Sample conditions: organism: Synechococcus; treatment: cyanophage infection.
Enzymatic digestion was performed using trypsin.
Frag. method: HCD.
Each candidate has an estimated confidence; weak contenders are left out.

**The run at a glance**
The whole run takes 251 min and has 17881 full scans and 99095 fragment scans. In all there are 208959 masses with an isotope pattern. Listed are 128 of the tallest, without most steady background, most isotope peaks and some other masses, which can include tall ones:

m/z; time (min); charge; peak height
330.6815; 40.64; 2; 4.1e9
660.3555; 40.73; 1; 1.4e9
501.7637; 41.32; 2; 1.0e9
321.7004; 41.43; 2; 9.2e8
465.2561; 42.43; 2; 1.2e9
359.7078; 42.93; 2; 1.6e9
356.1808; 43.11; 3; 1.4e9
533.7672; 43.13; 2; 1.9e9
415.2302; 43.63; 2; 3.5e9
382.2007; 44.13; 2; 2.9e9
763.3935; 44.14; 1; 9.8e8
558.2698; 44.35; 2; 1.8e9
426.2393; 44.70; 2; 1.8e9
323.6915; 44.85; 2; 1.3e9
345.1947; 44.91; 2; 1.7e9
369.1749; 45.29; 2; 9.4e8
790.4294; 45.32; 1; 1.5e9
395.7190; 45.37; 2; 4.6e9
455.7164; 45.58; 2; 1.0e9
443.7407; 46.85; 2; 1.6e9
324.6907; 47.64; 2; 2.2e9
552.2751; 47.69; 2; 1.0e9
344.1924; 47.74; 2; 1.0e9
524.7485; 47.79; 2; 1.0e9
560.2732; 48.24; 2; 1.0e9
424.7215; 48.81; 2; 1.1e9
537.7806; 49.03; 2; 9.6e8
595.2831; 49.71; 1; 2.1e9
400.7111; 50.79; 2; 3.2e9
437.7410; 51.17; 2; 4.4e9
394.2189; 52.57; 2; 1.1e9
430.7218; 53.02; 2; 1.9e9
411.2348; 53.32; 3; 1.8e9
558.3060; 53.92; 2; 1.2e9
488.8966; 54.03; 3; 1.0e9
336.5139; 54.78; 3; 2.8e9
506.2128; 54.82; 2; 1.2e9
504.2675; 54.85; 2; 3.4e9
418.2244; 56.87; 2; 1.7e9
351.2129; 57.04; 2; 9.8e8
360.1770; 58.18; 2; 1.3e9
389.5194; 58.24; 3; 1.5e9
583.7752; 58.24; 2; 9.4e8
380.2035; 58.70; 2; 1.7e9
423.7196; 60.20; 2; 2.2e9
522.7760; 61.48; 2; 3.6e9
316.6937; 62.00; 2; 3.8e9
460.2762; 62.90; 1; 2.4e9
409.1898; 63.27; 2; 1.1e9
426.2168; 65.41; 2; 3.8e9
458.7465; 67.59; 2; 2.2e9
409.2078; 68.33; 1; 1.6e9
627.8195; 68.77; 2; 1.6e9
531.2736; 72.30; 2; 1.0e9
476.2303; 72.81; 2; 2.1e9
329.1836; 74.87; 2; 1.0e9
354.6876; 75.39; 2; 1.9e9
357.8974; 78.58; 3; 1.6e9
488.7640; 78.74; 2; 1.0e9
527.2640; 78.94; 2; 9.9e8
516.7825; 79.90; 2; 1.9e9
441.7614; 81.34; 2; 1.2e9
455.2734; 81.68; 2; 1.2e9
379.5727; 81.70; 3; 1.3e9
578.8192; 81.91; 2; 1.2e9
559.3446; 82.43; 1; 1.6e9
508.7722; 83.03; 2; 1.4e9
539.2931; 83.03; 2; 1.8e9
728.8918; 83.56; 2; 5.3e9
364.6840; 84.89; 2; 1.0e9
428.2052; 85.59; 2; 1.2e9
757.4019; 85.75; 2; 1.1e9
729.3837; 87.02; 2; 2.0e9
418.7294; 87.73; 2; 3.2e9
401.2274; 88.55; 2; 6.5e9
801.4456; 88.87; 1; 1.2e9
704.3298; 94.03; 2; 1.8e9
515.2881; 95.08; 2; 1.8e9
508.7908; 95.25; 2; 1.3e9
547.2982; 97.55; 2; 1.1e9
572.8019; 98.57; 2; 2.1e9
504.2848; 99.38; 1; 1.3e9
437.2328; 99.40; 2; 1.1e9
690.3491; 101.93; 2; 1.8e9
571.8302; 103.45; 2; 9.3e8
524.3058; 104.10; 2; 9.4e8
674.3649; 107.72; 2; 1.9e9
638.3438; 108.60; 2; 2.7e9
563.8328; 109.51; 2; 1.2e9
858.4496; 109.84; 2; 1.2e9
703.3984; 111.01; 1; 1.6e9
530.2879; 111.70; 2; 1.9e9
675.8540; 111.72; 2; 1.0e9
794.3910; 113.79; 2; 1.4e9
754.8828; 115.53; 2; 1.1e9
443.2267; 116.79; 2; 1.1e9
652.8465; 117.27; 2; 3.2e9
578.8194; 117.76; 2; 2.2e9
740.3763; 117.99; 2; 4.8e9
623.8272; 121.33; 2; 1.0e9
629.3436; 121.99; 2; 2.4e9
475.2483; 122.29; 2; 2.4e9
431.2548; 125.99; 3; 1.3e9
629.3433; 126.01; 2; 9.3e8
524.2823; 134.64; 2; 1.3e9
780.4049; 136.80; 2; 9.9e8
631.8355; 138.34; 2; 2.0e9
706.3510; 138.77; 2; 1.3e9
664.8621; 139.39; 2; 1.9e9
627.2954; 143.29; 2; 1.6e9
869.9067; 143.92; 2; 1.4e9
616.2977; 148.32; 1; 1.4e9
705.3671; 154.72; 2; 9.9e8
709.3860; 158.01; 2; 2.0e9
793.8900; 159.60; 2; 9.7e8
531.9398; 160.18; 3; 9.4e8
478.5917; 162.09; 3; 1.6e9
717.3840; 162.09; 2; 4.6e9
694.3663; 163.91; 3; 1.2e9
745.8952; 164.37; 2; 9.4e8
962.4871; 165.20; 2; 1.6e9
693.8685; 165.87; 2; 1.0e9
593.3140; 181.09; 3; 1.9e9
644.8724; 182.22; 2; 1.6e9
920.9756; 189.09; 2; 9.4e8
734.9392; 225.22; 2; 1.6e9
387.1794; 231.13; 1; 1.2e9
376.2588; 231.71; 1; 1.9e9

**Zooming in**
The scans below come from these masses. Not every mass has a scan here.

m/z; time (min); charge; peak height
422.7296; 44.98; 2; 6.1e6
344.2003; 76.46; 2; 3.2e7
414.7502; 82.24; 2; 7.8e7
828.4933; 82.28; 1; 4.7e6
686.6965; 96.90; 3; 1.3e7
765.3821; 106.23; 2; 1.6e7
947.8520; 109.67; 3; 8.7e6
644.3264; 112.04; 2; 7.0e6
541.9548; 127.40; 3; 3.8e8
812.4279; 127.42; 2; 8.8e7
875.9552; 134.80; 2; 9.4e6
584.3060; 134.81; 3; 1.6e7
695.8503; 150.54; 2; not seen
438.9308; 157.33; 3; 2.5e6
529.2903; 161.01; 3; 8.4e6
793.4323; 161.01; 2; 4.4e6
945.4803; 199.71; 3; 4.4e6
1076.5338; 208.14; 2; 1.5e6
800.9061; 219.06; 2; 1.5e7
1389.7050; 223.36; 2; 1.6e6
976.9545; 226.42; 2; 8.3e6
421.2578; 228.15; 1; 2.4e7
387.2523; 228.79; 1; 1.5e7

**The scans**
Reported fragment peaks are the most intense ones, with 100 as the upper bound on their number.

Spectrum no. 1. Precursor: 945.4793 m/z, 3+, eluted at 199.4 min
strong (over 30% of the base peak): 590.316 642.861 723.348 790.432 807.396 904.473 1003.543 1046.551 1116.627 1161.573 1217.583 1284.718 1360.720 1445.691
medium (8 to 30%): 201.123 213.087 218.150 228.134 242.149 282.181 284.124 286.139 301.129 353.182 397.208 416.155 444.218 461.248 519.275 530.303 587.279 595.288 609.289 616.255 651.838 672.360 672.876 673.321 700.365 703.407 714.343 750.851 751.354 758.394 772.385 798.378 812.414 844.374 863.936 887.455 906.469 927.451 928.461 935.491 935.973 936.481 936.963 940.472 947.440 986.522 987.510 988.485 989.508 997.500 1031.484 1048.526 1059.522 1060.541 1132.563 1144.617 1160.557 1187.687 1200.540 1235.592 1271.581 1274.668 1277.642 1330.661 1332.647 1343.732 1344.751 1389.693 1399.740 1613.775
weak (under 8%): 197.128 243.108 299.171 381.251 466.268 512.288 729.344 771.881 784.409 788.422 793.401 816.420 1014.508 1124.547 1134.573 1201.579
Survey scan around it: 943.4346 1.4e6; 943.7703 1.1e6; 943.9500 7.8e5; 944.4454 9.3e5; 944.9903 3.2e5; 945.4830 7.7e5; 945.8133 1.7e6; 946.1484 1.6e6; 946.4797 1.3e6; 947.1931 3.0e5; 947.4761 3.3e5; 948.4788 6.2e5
Best match: no reliable match

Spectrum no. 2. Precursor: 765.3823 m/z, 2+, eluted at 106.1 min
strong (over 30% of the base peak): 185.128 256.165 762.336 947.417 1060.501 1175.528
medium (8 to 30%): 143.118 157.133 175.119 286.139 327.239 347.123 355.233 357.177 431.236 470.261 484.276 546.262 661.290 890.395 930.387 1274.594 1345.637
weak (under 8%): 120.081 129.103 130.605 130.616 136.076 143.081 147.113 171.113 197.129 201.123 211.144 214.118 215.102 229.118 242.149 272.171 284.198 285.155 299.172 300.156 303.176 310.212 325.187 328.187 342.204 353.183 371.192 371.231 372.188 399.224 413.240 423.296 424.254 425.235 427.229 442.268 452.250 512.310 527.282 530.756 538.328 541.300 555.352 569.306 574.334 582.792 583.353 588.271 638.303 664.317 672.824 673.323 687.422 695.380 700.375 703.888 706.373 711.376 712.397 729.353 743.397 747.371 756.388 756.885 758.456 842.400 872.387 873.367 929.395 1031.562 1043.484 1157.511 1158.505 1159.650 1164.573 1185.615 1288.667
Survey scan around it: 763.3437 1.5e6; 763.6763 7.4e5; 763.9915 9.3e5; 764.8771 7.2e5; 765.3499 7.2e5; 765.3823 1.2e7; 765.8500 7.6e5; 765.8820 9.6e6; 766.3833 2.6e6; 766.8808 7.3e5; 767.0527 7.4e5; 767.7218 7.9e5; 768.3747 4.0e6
Best match: LAAVDLGQTDDQQR, 99%
Labelled peaks: 143.08 = int. AA; 143.12 = int. AV-CO; 157.13 = a2; 171.11 = int. AV; 175.12 = y1; 185.13 = b2; 201.12 = int. DL-CO; 215.10 = int. VD; 229.12 = int. DL; 242.15 = int. AAV; 256.17 = b3; 286.14 = int. AVD; 299.17 = int. LGQ; 303.18 = y2; 327.24 = a4; 328.19 = int. VDL; 355.23 = b4; 357.18 = int. AAVD; 399.22 = int. AVDL; 431.24 = y3; 442.27 = a5; 452.25 = b5-H2O; 470.26 = b5; 530.76 = y9²⁺; 546.26 = y4; 588.27 = y10²⁺; 661.29 = y5; 664.32 = y12-H2O²⁺; 673.32 = y12²⁺; 762.34 = y6; 872.39 = y7-H2O; 873.37 = y7-NH3; 890.40 = y7; 930.39 = y8-NH3; 947.42 = y8; 1060.50 = y9; 1157.51 = y10-H2O; 1158.51 = y10-NH3; 1175.53 = y10; 1274.59 = y11; 1345.64 = y12

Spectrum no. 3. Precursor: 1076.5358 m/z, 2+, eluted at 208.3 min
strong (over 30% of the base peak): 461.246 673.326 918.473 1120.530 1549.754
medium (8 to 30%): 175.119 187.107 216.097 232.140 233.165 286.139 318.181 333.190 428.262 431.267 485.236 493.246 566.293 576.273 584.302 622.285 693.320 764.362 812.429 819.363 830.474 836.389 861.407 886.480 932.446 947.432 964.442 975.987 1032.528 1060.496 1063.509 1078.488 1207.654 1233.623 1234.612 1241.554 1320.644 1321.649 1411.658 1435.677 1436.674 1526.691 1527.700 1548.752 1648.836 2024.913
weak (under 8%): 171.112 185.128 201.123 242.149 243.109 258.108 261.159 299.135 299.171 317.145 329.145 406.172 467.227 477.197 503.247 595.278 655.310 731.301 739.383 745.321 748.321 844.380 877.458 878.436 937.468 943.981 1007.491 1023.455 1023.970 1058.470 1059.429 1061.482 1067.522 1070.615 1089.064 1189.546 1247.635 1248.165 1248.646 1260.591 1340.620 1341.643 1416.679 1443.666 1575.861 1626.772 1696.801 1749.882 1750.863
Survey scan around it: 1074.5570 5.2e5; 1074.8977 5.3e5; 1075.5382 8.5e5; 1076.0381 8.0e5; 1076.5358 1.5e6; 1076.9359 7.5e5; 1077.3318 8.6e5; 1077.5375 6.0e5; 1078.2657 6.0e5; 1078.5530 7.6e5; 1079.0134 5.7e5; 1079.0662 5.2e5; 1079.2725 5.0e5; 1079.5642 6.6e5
Best match: SVSQTVLDSLGGELAAEGGMTK as its M+2 isotope, 99%
Labelled peaks: 187.11 = b2; 485.24 = b5-H2O; 493.25 = y5; 503.25 = b5; 584.30 = b6-H2O; 622.29 = y6; 693.32 = y7; 764.36 = y8; 1063.51 = y11; 1120.53 = y12; 1233.62 = y13; 1320.64 = y14; 1321.65 = y14 iso1; 1435.68 = y15; 1436.67 = y15 iso1; 1548.75 = y16; 1549.75 = y16 iso1

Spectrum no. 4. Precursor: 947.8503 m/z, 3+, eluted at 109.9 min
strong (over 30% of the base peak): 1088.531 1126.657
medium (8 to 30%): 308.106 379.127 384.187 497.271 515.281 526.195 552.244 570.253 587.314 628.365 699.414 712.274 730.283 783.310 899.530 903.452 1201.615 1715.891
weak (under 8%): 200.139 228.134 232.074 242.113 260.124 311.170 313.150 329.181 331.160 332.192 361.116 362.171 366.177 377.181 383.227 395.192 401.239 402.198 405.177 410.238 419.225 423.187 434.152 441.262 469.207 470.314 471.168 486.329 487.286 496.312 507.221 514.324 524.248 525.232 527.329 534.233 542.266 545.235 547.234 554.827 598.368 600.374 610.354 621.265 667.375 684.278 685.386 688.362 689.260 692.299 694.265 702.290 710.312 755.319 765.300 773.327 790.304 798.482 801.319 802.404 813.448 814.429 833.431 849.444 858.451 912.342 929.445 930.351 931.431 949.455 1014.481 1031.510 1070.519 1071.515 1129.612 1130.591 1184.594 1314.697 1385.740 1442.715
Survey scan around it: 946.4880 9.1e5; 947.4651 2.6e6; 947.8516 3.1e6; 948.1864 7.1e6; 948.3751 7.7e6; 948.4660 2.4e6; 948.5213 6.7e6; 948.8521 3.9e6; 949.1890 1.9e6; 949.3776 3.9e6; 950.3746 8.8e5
Best match: unidentified

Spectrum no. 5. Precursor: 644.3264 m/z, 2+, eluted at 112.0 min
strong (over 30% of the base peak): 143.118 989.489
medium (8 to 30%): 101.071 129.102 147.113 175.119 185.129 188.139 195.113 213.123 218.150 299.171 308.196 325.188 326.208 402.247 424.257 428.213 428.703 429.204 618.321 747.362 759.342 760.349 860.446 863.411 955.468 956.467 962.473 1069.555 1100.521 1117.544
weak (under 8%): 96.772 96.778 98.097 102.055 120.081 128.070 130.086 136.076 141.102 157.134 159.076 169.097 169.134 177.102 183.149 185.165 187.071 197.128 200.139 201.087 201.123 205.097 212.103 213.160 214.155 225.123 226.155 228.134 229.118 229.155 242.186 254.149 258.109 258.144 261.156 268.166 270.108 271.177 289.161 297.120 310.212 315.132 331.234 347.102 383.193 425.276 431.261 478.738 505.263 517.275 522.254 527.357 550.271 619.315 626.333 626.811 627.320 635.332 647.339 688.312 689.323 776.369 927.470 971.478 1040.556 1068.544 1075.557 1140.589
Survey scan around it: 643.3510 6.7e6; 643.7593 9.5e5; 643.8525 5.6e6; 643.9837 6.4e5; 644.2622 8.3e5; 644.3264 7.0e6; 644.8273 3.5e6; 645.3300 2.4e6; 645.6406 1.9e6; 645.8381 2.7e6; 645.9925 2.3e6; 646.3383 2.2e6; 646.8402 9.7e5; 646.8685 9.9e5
Best match: (+57.02)-IQELETDLNR, 85%; else other, 15%
Labelled peaks: 101.07 = Q immonium; 102.06 = E immonium; 143.12 = a1; 175.12 = y1; 271.18 = a2; 289.16 = y2; 299.17 = b2; 402.25 = y3; 428.21 = b3; 517.28 = y4; 550.27 = y9-H2O²⁺; 618.32 = y5; 747.36 = y6; 860.45 = y7; 971.48 = y8-H2O; 989.49 = y8; 1100.52 = y9-NH3; 1117.54 = y9

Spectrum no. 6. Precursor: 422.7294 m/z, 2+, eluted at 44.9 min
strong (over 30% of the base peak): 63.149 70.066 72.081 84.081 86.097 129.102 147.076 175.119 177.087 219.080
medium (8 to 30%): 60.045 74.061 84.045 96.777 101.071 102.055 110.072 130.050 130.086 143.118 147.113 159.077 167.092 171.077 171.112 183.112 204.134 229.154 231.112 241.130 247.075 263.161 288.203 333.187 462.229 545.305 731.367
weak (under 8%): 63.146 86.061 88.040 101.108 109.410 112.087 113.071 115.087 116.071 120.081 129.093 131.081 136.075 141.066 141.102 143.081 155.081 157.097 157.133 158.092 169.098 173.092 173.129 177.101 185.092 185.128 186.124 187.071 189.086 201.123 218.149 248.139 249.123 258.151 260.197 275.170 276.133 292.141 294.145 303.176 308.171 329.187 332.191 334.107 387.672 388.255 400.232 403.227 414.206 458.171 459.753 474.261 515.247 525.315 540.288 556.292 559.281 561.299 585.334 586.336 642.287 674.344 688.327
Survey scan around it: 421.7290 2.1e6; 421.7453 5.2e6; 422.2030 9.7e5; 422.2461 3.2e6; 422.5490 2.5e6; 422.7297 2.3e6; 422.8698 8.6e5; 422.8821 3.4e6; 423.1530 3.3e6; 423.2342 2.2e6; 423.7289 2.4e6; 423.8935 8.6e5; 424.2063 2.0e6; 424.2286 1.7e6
Best match: LGEAAANAK, 98%
Labelled peaks: 84.05 = E-H2O immonium; 84.08 = K-NH3 immonium; 86.10 = L/I immonium; 101.11 = K immonium; 102.06 = E immonium; 129.10 = y1-H2O; 130.09 = y1-NH3; 143.12 = a2; 147.11 = y1; 171.11 = b2; 201.12 = y2-NH3; 218.15 = y2; 332.19 = y3; 403.23 = y4; 474.26 = y5; 545.31 = y6; 674.34 = y7; 731.37 = y8

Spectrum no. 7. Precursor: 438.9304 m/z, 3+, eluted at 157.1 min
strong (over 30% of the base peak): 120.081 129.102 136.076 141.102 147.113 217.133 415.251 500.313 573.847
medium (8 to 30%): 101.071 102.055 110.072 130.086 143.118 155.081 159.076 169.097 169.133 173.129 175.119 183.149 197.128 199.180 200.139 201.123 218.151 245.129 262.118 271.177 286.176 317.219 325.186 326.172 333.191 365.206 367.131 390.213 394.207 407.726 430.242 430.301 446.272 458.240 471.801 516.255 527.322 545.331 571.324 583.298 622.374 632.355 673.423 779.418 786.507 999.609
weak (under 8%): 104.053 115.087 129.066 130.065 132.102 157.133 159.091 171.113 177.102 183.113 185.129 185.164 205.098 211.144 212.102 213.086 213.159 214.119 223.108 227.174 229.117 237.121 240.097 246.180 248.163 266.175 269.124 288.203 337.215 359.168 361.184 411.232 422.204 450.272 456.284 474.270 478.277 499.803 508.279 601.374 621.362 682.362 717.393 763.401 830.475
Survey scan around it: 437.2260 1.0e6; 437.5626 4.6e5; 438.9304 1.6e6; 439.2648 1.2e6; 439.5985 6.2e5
Best match: APFGGVIKDIVAK, 99%
Labelled peaks: 120.08 = F immonium; 129.10 = y1-H2O; 130.09 = y1-NH3; 141.10 = a2; 147.11 = y1; 169.10 = b2; 200.14 = y2-H2O; 201.12 = y2-NH3; 214.12 = int. GGV; 218.15 = y2; 262.12 = int. FGG; 317.22 = y3; 337.22 = y6²⁺; 359.17 = int. PFGG; 361.18 = int. FGGV; 415.25 = y12³⁺; 430.30 = y4; 456.28 = int. VIKD; 458.24 = int. PFGGV; 471.80 = y9²⁺; 500.31 = y10²⁺; 527.32 = y5-H2O; 545.33 = y5; 571.32 = int. PFGGVI; 573.85 = y11²⁺; 622.37 = y12²⁺; 673.42 = y6; 786.51 = y7; 999.61 = y10

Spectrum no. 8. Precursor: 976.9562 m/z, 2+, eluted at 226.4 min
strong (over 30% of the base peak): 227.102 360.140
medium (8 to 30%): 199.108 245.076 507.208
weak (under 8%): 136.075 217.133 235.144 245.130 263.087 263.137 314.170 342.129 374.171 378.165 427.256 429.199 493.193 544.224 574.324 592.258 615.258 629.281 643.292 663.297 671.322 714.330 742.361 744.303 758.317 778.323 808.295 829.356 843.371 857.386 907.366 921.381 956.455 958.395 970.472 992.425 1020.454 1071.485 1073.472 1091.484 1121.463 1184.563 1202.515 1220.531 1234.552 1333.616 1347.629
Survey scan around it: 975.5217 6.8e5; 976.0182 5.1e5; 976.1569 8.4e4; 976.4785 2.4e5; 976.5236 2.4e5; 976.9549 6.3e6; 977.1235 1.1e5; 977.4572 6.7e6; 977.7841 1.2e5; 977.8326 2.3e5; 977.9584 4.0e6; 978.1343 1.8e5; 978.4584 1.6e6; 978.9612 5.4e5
Best match: VYDVDADELAELLFPED, 99%
Labelled peaks: 136.08 = Y immonium; 199.11 = int. PE-CO; 227.10 = int. PE; 235.14 = a2; 245.08 = y2-H2O; 245.13 = b2-H2O; 263.09 = y2; 263.14 = b2; 314.17 = int. ELA; 342.13 = y3-H2O; 360.14 = y3; 374.17 = int. FPE; 378.17 = b3; 427.26 = int. LAEL; 429.20 = int. ADEL; 493.19 = int. YDVD; 507.21 = y4; 592.26 = b5; 663.30 = b6; 778.32 = b7; 907.37 = b8; 1020.45 = b9; 1073.47 = b10-H2O; 1091.48 = b10; 1202.52 = b11-H2O; 1220.53 = b11; 1333.62 = b12

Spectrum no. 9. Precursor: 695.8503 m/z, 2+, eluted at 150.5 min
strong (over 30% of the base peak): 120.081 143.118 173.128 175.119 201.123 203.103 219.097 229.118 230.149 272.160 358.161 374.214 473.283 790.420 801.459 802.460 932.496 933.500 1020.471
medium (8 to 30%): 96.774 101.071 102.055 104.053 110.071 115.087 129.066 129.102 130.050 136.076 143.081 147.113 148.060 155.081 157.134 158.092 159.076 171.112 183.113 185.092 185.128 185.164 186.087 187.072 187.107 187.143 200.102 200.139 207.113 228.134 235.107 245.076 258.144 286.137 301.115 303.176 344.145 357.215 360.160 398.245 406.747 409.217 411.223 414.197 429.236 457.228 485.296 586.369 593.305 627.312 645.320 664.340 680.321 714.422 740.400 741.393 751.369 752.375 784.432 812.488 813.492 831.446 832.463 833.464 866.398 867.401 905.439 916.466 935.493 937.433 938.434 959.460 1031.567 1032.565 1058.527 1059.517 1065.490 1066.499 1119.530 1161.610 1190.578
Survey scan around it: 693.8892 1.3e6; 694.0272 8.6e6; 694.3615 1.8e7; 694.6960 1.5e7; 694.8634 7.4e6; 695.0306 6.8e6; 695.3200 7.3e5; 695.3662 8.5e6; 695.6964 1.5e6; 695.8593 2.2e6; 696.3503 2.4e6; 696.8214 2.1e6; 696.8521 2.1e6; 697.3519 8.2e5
Best match: SIAVDDPANVFSR, 99%
Labelled peaks: 120.08 = F immonium; 158.09 = y1-NH3; 173.13 = a2; 175.12 = y1; 183.11 = b2-H2O; 201.12 = b2; 272.16 = b3; 286.14 = int. AVD; 409.22 = y3; 680.32 = b7-H2O; 751.37 = b8-H2O; 790.42 = y7; 866.40 = b9-NH3; 905.44 = y8; 1020.47 = y9; 1119.53 = y10; 1190.58 = y11

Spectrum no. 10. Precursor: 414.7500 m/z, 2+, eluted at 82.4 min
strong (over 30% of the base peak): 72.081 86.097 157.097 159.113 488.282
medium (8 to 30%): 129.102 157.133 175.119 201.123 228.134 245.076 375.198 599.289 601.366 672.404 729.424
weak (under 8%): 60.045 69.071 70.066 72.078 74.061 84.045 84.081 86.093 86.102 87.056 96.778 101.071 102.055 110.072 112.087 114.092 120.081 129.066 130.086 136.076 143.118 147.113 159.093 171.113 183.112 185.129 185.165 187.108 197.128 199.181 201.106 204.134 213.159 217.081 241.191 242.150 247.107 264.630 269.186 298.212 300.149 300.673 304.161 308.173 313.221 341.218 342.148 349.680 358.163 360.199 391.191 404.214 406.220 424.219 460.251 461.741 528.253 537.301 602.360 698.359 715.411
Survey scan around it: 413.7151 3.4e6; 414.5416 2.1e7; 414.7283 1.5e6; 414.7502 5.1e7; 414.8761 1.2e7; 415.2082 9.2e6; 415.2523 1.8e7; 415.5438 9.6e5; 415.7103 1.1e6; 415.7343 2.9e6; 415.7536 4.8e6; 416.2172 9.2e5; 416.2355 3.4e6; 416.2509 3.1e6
Best match: VGALIAER, 99%
Labelled peaks: 72.08 = V immonium; 84.05 = E-H2O immonium; 86.10 = L/I immonium; 101.07 = int. GA-CO; 102.06 = E immonium; 112.09 = R-NH3 immonium; 129.07 = int. GA; 129.10 = a2; 157.10 = b2; 157.13 = int. AL-CO; 175.12 = y1; 185.13 = int. AL; 228.13 = b3; 242.15 = int. GAL; 298.21 = int. ALI; 304.16 = y2; 313.22 = a4; 341.22 = b4; 375.20 = y3; 488.28 = y4; 601.37 = y5; 672.40 = y6; 729.42 = y7

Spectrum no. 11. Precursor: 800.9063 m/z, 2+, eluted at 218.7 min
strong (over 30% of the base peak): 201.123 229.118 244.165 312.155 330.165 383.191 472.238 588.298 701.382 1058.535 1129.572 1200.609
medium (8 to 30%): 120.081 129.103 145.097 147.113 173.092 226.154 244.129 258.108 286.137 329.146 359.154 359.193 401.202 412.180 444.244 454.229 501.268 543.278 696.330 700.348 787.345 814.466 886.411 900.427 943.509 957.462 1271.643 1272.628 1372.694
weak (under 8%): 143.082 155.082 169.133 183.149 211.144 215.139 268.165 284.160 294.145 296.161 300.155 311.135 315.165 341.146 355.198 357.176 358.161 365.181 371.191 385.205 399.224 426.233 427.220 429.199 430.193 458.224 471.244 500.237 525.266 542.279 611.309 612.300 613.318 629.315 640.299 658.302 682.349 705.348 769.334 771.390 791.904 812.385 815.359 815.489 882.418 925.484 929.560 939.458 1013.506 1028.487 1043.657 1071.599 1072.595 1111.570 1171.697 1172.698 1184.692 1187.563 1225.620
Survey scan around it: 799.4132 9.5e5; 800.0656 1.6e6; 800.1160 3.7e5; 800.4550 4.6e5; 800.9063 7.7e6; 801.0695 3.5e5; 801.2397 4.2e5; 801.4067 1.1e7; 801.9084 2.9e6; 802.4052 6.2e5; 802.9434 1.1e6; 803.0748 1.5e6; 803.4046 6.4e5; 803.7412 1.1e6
Best match: DLTAAADELLSAADPK, 99%
Labelled peaks: 129.10 = y1-H2O; 143.08 = int. AA; 145.10 = int. TA-CO; 147.11 = y1; 155.08 = int. TA-H2O; 173.09 = int. TA; 201.12 = a2; 215.14 = int. LT; 226.15 = y2-H2O; 229.12 = b2; 244.13 = int. TAA; 244.17 = y2; 258.11 = int. AAD; 312.16 = b3-H2O; 315.17 = int. TAAA; 329.15 = int. AAAD; 330.17 = b3; 358.16 = int. DEL; 359.19 = y3; 383.19 = b4-H2O; 399.22 = y8-NH3²⁺; 401.20 = b4; 429.20 = int. ADEL; 444.24 = a5; 454.23 = b5-H2O; 471.24 = int. DELL; 472.24 = b5; 501.27 = y5; 525.27 = b6-H2O; 543.28 = b6; 588.30 = y6; 640.30 = b7-H2O; 658.30 = b7; 701.38 = y7; 769.33 = b8-H2O; 787.35 = b8; 791.90 = precursor-H2O²⁺; 814.47 = y8; 882.42 = b9-H2O; 900.43 = b9; 943.51 = y9; 1013.51 = b10; 1058.54 = y10; 1111.57 = y11-H2O; 1129.57 = y11; 1200.61 = y12; 1271.64 = y13; 1372.69 = y14

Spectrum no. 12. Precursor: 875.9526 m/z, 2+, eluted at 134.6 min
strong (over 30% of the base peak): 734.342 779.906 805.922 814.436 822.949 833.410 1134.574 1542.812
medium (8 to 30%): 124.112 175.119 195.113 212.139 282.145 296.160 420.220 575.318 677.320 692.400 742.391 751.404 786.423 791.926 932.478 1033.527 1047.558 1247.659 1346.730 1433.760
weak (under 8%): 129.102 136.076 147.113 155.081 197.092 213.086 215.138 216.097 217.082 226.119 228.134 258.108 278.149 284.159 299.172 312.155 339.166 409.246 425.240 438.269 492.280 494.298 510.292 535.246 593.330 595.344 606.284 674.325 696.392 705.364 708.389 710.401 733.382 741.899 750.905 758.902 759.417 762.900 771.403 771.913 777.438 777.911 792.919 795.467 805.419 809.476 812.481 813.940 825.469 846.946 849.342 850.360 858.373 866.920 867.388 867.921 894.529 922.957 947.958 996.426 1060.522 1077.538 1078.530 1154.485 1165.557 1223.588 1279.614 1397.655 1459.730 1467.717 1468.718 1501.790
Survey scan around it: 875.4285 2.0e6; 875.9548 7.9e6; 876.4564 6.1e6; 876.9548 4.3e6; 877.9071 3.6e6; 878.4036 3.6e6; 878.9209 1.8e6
Best match: (+42.01)-M(+15.99)KSVITTVVGAADSASR, 98%
Labelled peaks: 175.12 = y1; 228.13 = int. VGA; 258.11 = int. AAD; 299.17 = int. VGAA; 420.22 = y4; 535.25 = y5; 606.28 = y6; 677.32 = y7; 734.34 = y8; 833.41 = y9; 932.48 = y10; 1033.53 = y11; 1134.57 = y12; 1247.66 = y13; 1346.73 = y14; 1433.76 = y15

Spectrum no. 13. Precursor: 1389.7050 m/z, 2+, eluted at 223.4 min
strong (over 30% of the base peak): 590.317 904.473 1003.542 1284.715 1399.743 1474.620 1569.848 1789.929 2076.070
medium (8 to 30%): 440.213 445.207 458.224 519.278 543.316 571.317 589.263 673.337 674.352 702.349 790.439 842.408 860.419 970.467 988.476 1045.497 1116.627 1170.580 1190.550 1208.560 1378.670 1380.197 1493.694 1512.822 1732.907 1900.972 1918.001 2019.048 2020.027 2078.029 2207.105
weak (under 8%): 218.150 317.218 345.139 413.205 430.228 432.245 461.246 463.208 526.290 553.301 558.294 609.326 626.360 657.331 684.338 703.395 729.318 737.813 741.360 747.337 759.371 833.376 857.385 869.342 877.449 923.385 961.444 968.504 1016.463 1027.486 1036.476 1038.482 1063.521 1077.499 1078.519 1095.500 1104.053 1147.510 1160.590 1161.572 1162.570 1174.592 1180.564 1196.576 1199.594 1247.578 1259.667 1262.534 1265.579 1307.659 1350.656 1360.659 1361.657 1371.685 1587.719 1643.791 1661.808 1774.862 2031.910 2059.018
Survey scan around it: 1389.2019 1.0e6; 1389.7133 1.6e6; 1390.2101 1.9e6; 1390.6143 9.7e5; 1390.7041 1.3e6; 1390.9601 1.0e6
Best match: LSGEALMGTQGYGIDPAIVNSIASDVAK as its M+1 isotope, 99%
Labelled peaks: 218.15 = y2; 317.22 = y3; 345.14 = int. SGEA; 430.23 = a5; 432.25 = y4; 440.21 = b5-H2O; 458.22 = b5; 519.28 = y5; 553.30 = b6-H2O; 590.32 = y6; 674.35 = a7; 684.34 = b7-H2O; 702.35 = b7; 703.40 = y7; 741.36 = b8-H2O; 759.37 = b8; 842.41 = b9-H2O; 860.42 = b9; 904.47 = y9; 970.47 = b10-H2O; 988.48 = b10; 1003.54 = y10; 1027.49 = b11-H2O; 1045.50 = b11; 1104.05 = y22²⁺; 1116.63 = y11; 1160.59 = y23²⁺; 1180.56 = a12; 1190.55 = b12-H2O; 1208.56 = b12; 1247.58 = b13-H2O; 1265.58 = b13; 1284.72 = y13; 1360.66 = b14-H2O; 1361.66 = b14-H2O iso1; 1378.67 = b14; 1380.20 = precursor-H2O²⁺; 1399.74 = y14; 1493.69 = b15; 1512.82 = y15; 1569.85 = y16; 1732.91 = y17; 1774.86 = b18; 1789.93 = y18; 1900.97 = y19-NH3; 1918.00 = y19; 2019.05 = y20; 2059.02 = y21-NH3; 2076.07 = y21; 2207.11 = y22

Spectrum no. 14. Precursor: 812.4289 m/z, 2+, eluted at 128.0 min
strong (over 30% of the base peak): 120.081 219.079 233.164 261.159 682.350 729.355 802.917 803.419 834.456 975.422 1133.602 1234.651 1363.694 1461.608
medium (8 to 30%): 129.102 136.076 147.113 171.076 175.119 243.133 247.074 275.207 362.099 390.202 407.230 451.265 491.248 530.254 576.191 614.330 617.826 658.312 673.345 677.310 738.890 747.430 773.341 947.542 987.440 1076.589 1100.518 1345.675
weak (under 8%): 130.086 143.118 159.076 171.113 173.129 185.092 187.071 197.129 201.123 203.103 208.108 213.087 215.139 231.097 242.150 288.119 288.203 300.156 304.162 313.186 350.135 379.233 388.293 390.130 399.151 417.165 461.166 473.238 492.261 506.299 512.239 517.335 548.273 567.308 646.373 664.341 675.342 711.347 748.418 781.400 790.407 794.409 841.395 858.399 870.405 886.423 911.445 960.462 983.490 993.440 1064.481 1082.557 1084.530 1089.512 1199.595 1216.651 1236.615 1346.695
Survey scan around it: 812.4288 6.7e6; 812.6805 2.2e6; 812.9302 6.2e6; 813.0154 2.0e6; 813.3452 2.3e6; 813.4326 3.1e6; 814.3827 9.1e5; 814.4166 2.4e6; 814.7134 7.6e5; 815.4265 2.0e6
Best match: FLETGELSTEELKK, 99%
Labelled peaks: 120.08 = F immonium; 129.10 = y1-H2O; 130.09 = y1-NH3; 147.11 = y1; 159.08 = int. TG; 173.13 = int. LS-CO; 187.07 = int. GE; 201.12 = int. LS; 203.10 = int. ET-CO; 213.09 = int. ET-H2O; 215.14 = int. LE-CO; 231.10 = int. ET; 233.16 = a2; 243.13 = int. LE; 261.16 = b2; 275.21 = y2; 288.12 = int. ETG; 300.16 = int. GEL; 388.29 = y3; 390.20 = b3; 473.24 = b4-H2O; 491.25 = b4; 517.34 = y4; 530.25 = b5-H2O; 548.27 = b5; 567.31 = y10²⁺; 617.83 = y11²⁺; 646.37 = y5; 673.35 = y12-H2O²⁺; 677.31 = b6; 682.35 = y12²⁺; 738.89 = y13²⁺; 747.43 = y6; 790.41 = b7; 803.42 = precursor-H2O²⁺; 834.46 = y7; 947.54 = y8; 960.46 = b9-H2O; 1076.59 = y9; 1089.51 = b10-H2O; 1133.60 = y10; 1216.65 = y11-H2O; 1234.65 = y11; 1345.68 = y12-H2O; 1363.69 = y12

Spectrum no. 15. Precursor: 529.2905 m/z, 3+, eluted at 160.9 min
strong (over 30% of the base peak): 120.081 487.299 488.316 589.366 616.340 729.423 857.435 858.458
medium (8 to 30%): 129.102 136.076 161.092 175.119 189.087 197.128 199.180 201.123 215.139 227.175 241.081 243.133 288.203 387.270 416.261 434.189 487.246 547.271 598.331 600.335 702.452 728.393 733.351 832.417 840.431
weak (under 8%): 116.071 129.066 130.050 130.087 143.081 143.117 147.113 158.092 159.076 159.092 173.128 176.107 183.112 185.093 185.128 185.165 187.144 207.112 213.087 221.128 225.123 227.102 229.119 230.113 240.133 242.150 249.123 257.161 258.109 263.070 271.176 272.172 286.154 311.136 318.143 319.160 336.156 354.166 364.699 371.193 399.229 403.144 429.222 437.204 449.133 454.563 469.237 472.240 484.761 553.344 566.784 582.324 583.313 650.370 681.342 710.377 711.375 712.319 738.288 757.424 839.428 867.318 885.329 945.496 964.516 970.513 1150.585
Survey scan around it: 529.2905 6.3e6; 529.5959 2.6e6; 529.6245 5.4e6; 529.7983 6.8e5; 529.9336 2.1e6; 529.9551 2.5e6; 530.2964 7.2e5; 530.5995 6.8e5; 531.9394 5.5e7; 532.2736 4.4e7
Best match: KQTELQELEAQLR, 99%
Labelled peaks: 120.08 = b2-H2O²⁺; 158.09 = y1-NH3; 175.12 = y1; 215.14 = int. EL-CO; 225.12 = int. EL-H2O; 230.11 = int. QT; 240.13 = b2-NH3; 242.15 = int. LQ; 243.13 = int. EL; 257.16 = b2; 258.11 = int. QE; 271.18 = y2-NH3; 288.20 = y2; 364.70 = b6²⁺; 371.19 = int. ELQ; 416.26 = y3; 429.22 = b7²⁺; 469.24 = b4-H2O; 472.24 = int. QTEL; 484.76 = y8-H2O²⁺; 487.25 = b4; 487.30 = y4; 582.32 = b5-H2O; 583.31 = b5-NH3; 598.33 = y5-H2O; 600.34 = b5; 616.34 = y5; 710.38 = b6-H2O; 728.39 = b6; 729.42 = y6; 839.43 = b7-H2O; 857.44 = b7; 858.46 = y7; 970.51 = b8

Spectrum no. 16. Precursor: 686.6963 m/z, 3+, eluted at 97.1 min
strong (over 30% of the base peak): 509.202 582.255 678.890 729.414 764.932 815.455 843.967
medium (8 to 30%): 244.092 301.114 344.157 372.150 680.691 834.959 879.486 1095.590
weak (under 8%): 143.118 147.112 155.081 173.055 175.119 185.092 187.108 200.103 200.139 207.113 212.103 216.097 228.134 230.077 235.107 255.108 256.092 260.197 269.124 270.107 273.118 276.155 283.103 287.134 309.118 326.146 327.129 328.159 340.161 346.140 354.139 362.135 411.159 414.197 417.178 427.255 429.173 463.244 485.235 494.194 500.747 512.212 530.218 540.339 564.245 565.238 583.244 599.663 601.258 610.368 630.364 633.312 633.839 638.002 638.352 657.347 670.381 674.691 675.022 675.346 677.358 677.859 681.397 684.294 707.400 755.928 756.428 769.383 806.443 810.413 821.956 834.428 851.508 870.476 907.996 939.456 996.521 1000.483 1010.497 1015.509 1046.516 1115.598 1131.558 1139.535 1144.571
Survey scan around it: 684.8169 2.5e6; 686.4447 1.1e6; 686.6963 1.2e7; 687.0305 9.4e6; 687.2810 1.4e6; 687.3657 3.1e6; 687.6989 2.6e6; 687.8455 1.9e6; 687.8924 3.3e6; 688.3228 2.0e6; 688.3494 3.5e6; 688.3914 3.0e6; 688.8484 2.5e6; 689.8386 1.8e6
Best match: AGDGAGTATPPVARPTPPTAPR, 90%
Labelled peaks: 173.06 = int. GD; 175.12 = y1; 216.10 = a3; 230.08 = int. GDG; 244.09 = b3; 273.12 = a4; 283.10 = b4-H2O; 287.13 = int. GAGT; 301.11 = b4; 344.16 = a5; 354.14 = b5-H2O; 372.15 = b5; 411.16 = b6-H2O; 429.17 = b6; 512.21 = b7-H2O; 530.22 = b7; 583.24 = b8-H2O; 601.26 = b8; 630.36 = y12²⁺; 670.38 = y13-NH3²⁺; 678.89 = y13²⁺; 680.69 = precursor-H2O³⁺; 684.29 = b9-H2O; 729.41 = y14²⁺; 755.93 = y15-H2O²⁺; 756.43 = y15-H2O²⁺ iso1; 764.93 = y15²⁺; 806.44 = y16-H2O²⁺; 815.46 = y16²⁺; 834.96 = y17-H2O²⁺; 843.97 = y17²⁺; 870.48 = y18-H2O²⁺; 879.49 = y18²⁺; 908.00 = y19²⁺

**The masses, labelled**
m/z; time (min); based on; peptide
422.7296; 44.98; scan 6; LGEAAANAK
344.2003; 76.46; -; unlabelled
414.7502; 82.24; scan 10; VGALIAER
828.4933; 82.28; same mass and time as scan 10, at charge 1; VGALIAER
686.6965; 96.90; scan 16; AGDGAGTATPPVARPTPPTAPR
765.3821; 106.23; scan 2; LAAVDLGQTDDQQR
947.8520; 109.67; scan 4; unlabelled
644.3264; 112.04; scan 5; (+57.02)-IQELETDLNR
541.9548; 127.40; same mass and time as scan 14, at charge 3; FLETGELSTEELKK
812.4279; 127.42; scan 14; FLETGELSTEELKK
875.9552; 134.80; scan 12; (+42.01)-M(+15.99)KSVITTVVGAADSASR
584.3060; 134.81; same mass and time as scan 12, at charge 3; (+42.01)-M(+15.99)KSVITTVVGAADSASR
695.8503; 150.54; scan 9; SIAVDDPANVFSR
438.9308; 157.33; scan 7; APFGGVIKDIVAK
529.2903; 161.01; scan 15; KQTELQELEAQLR
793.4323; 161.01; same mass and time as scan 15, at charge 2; KQTELQELEAQLR
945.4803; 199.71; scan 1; unlabelled
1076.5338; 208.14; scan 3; SVSQTVLDSLGGELAAEGGMTK as its M+2 isotope
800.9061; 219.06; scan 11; DLTAAADELLSAADPK
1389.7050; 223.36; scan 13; LSGEALMGTQGYGIDPAIVNSIASDVAK as its M+1 isotope
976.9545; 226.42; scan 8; VYDVDADELAELLFPED
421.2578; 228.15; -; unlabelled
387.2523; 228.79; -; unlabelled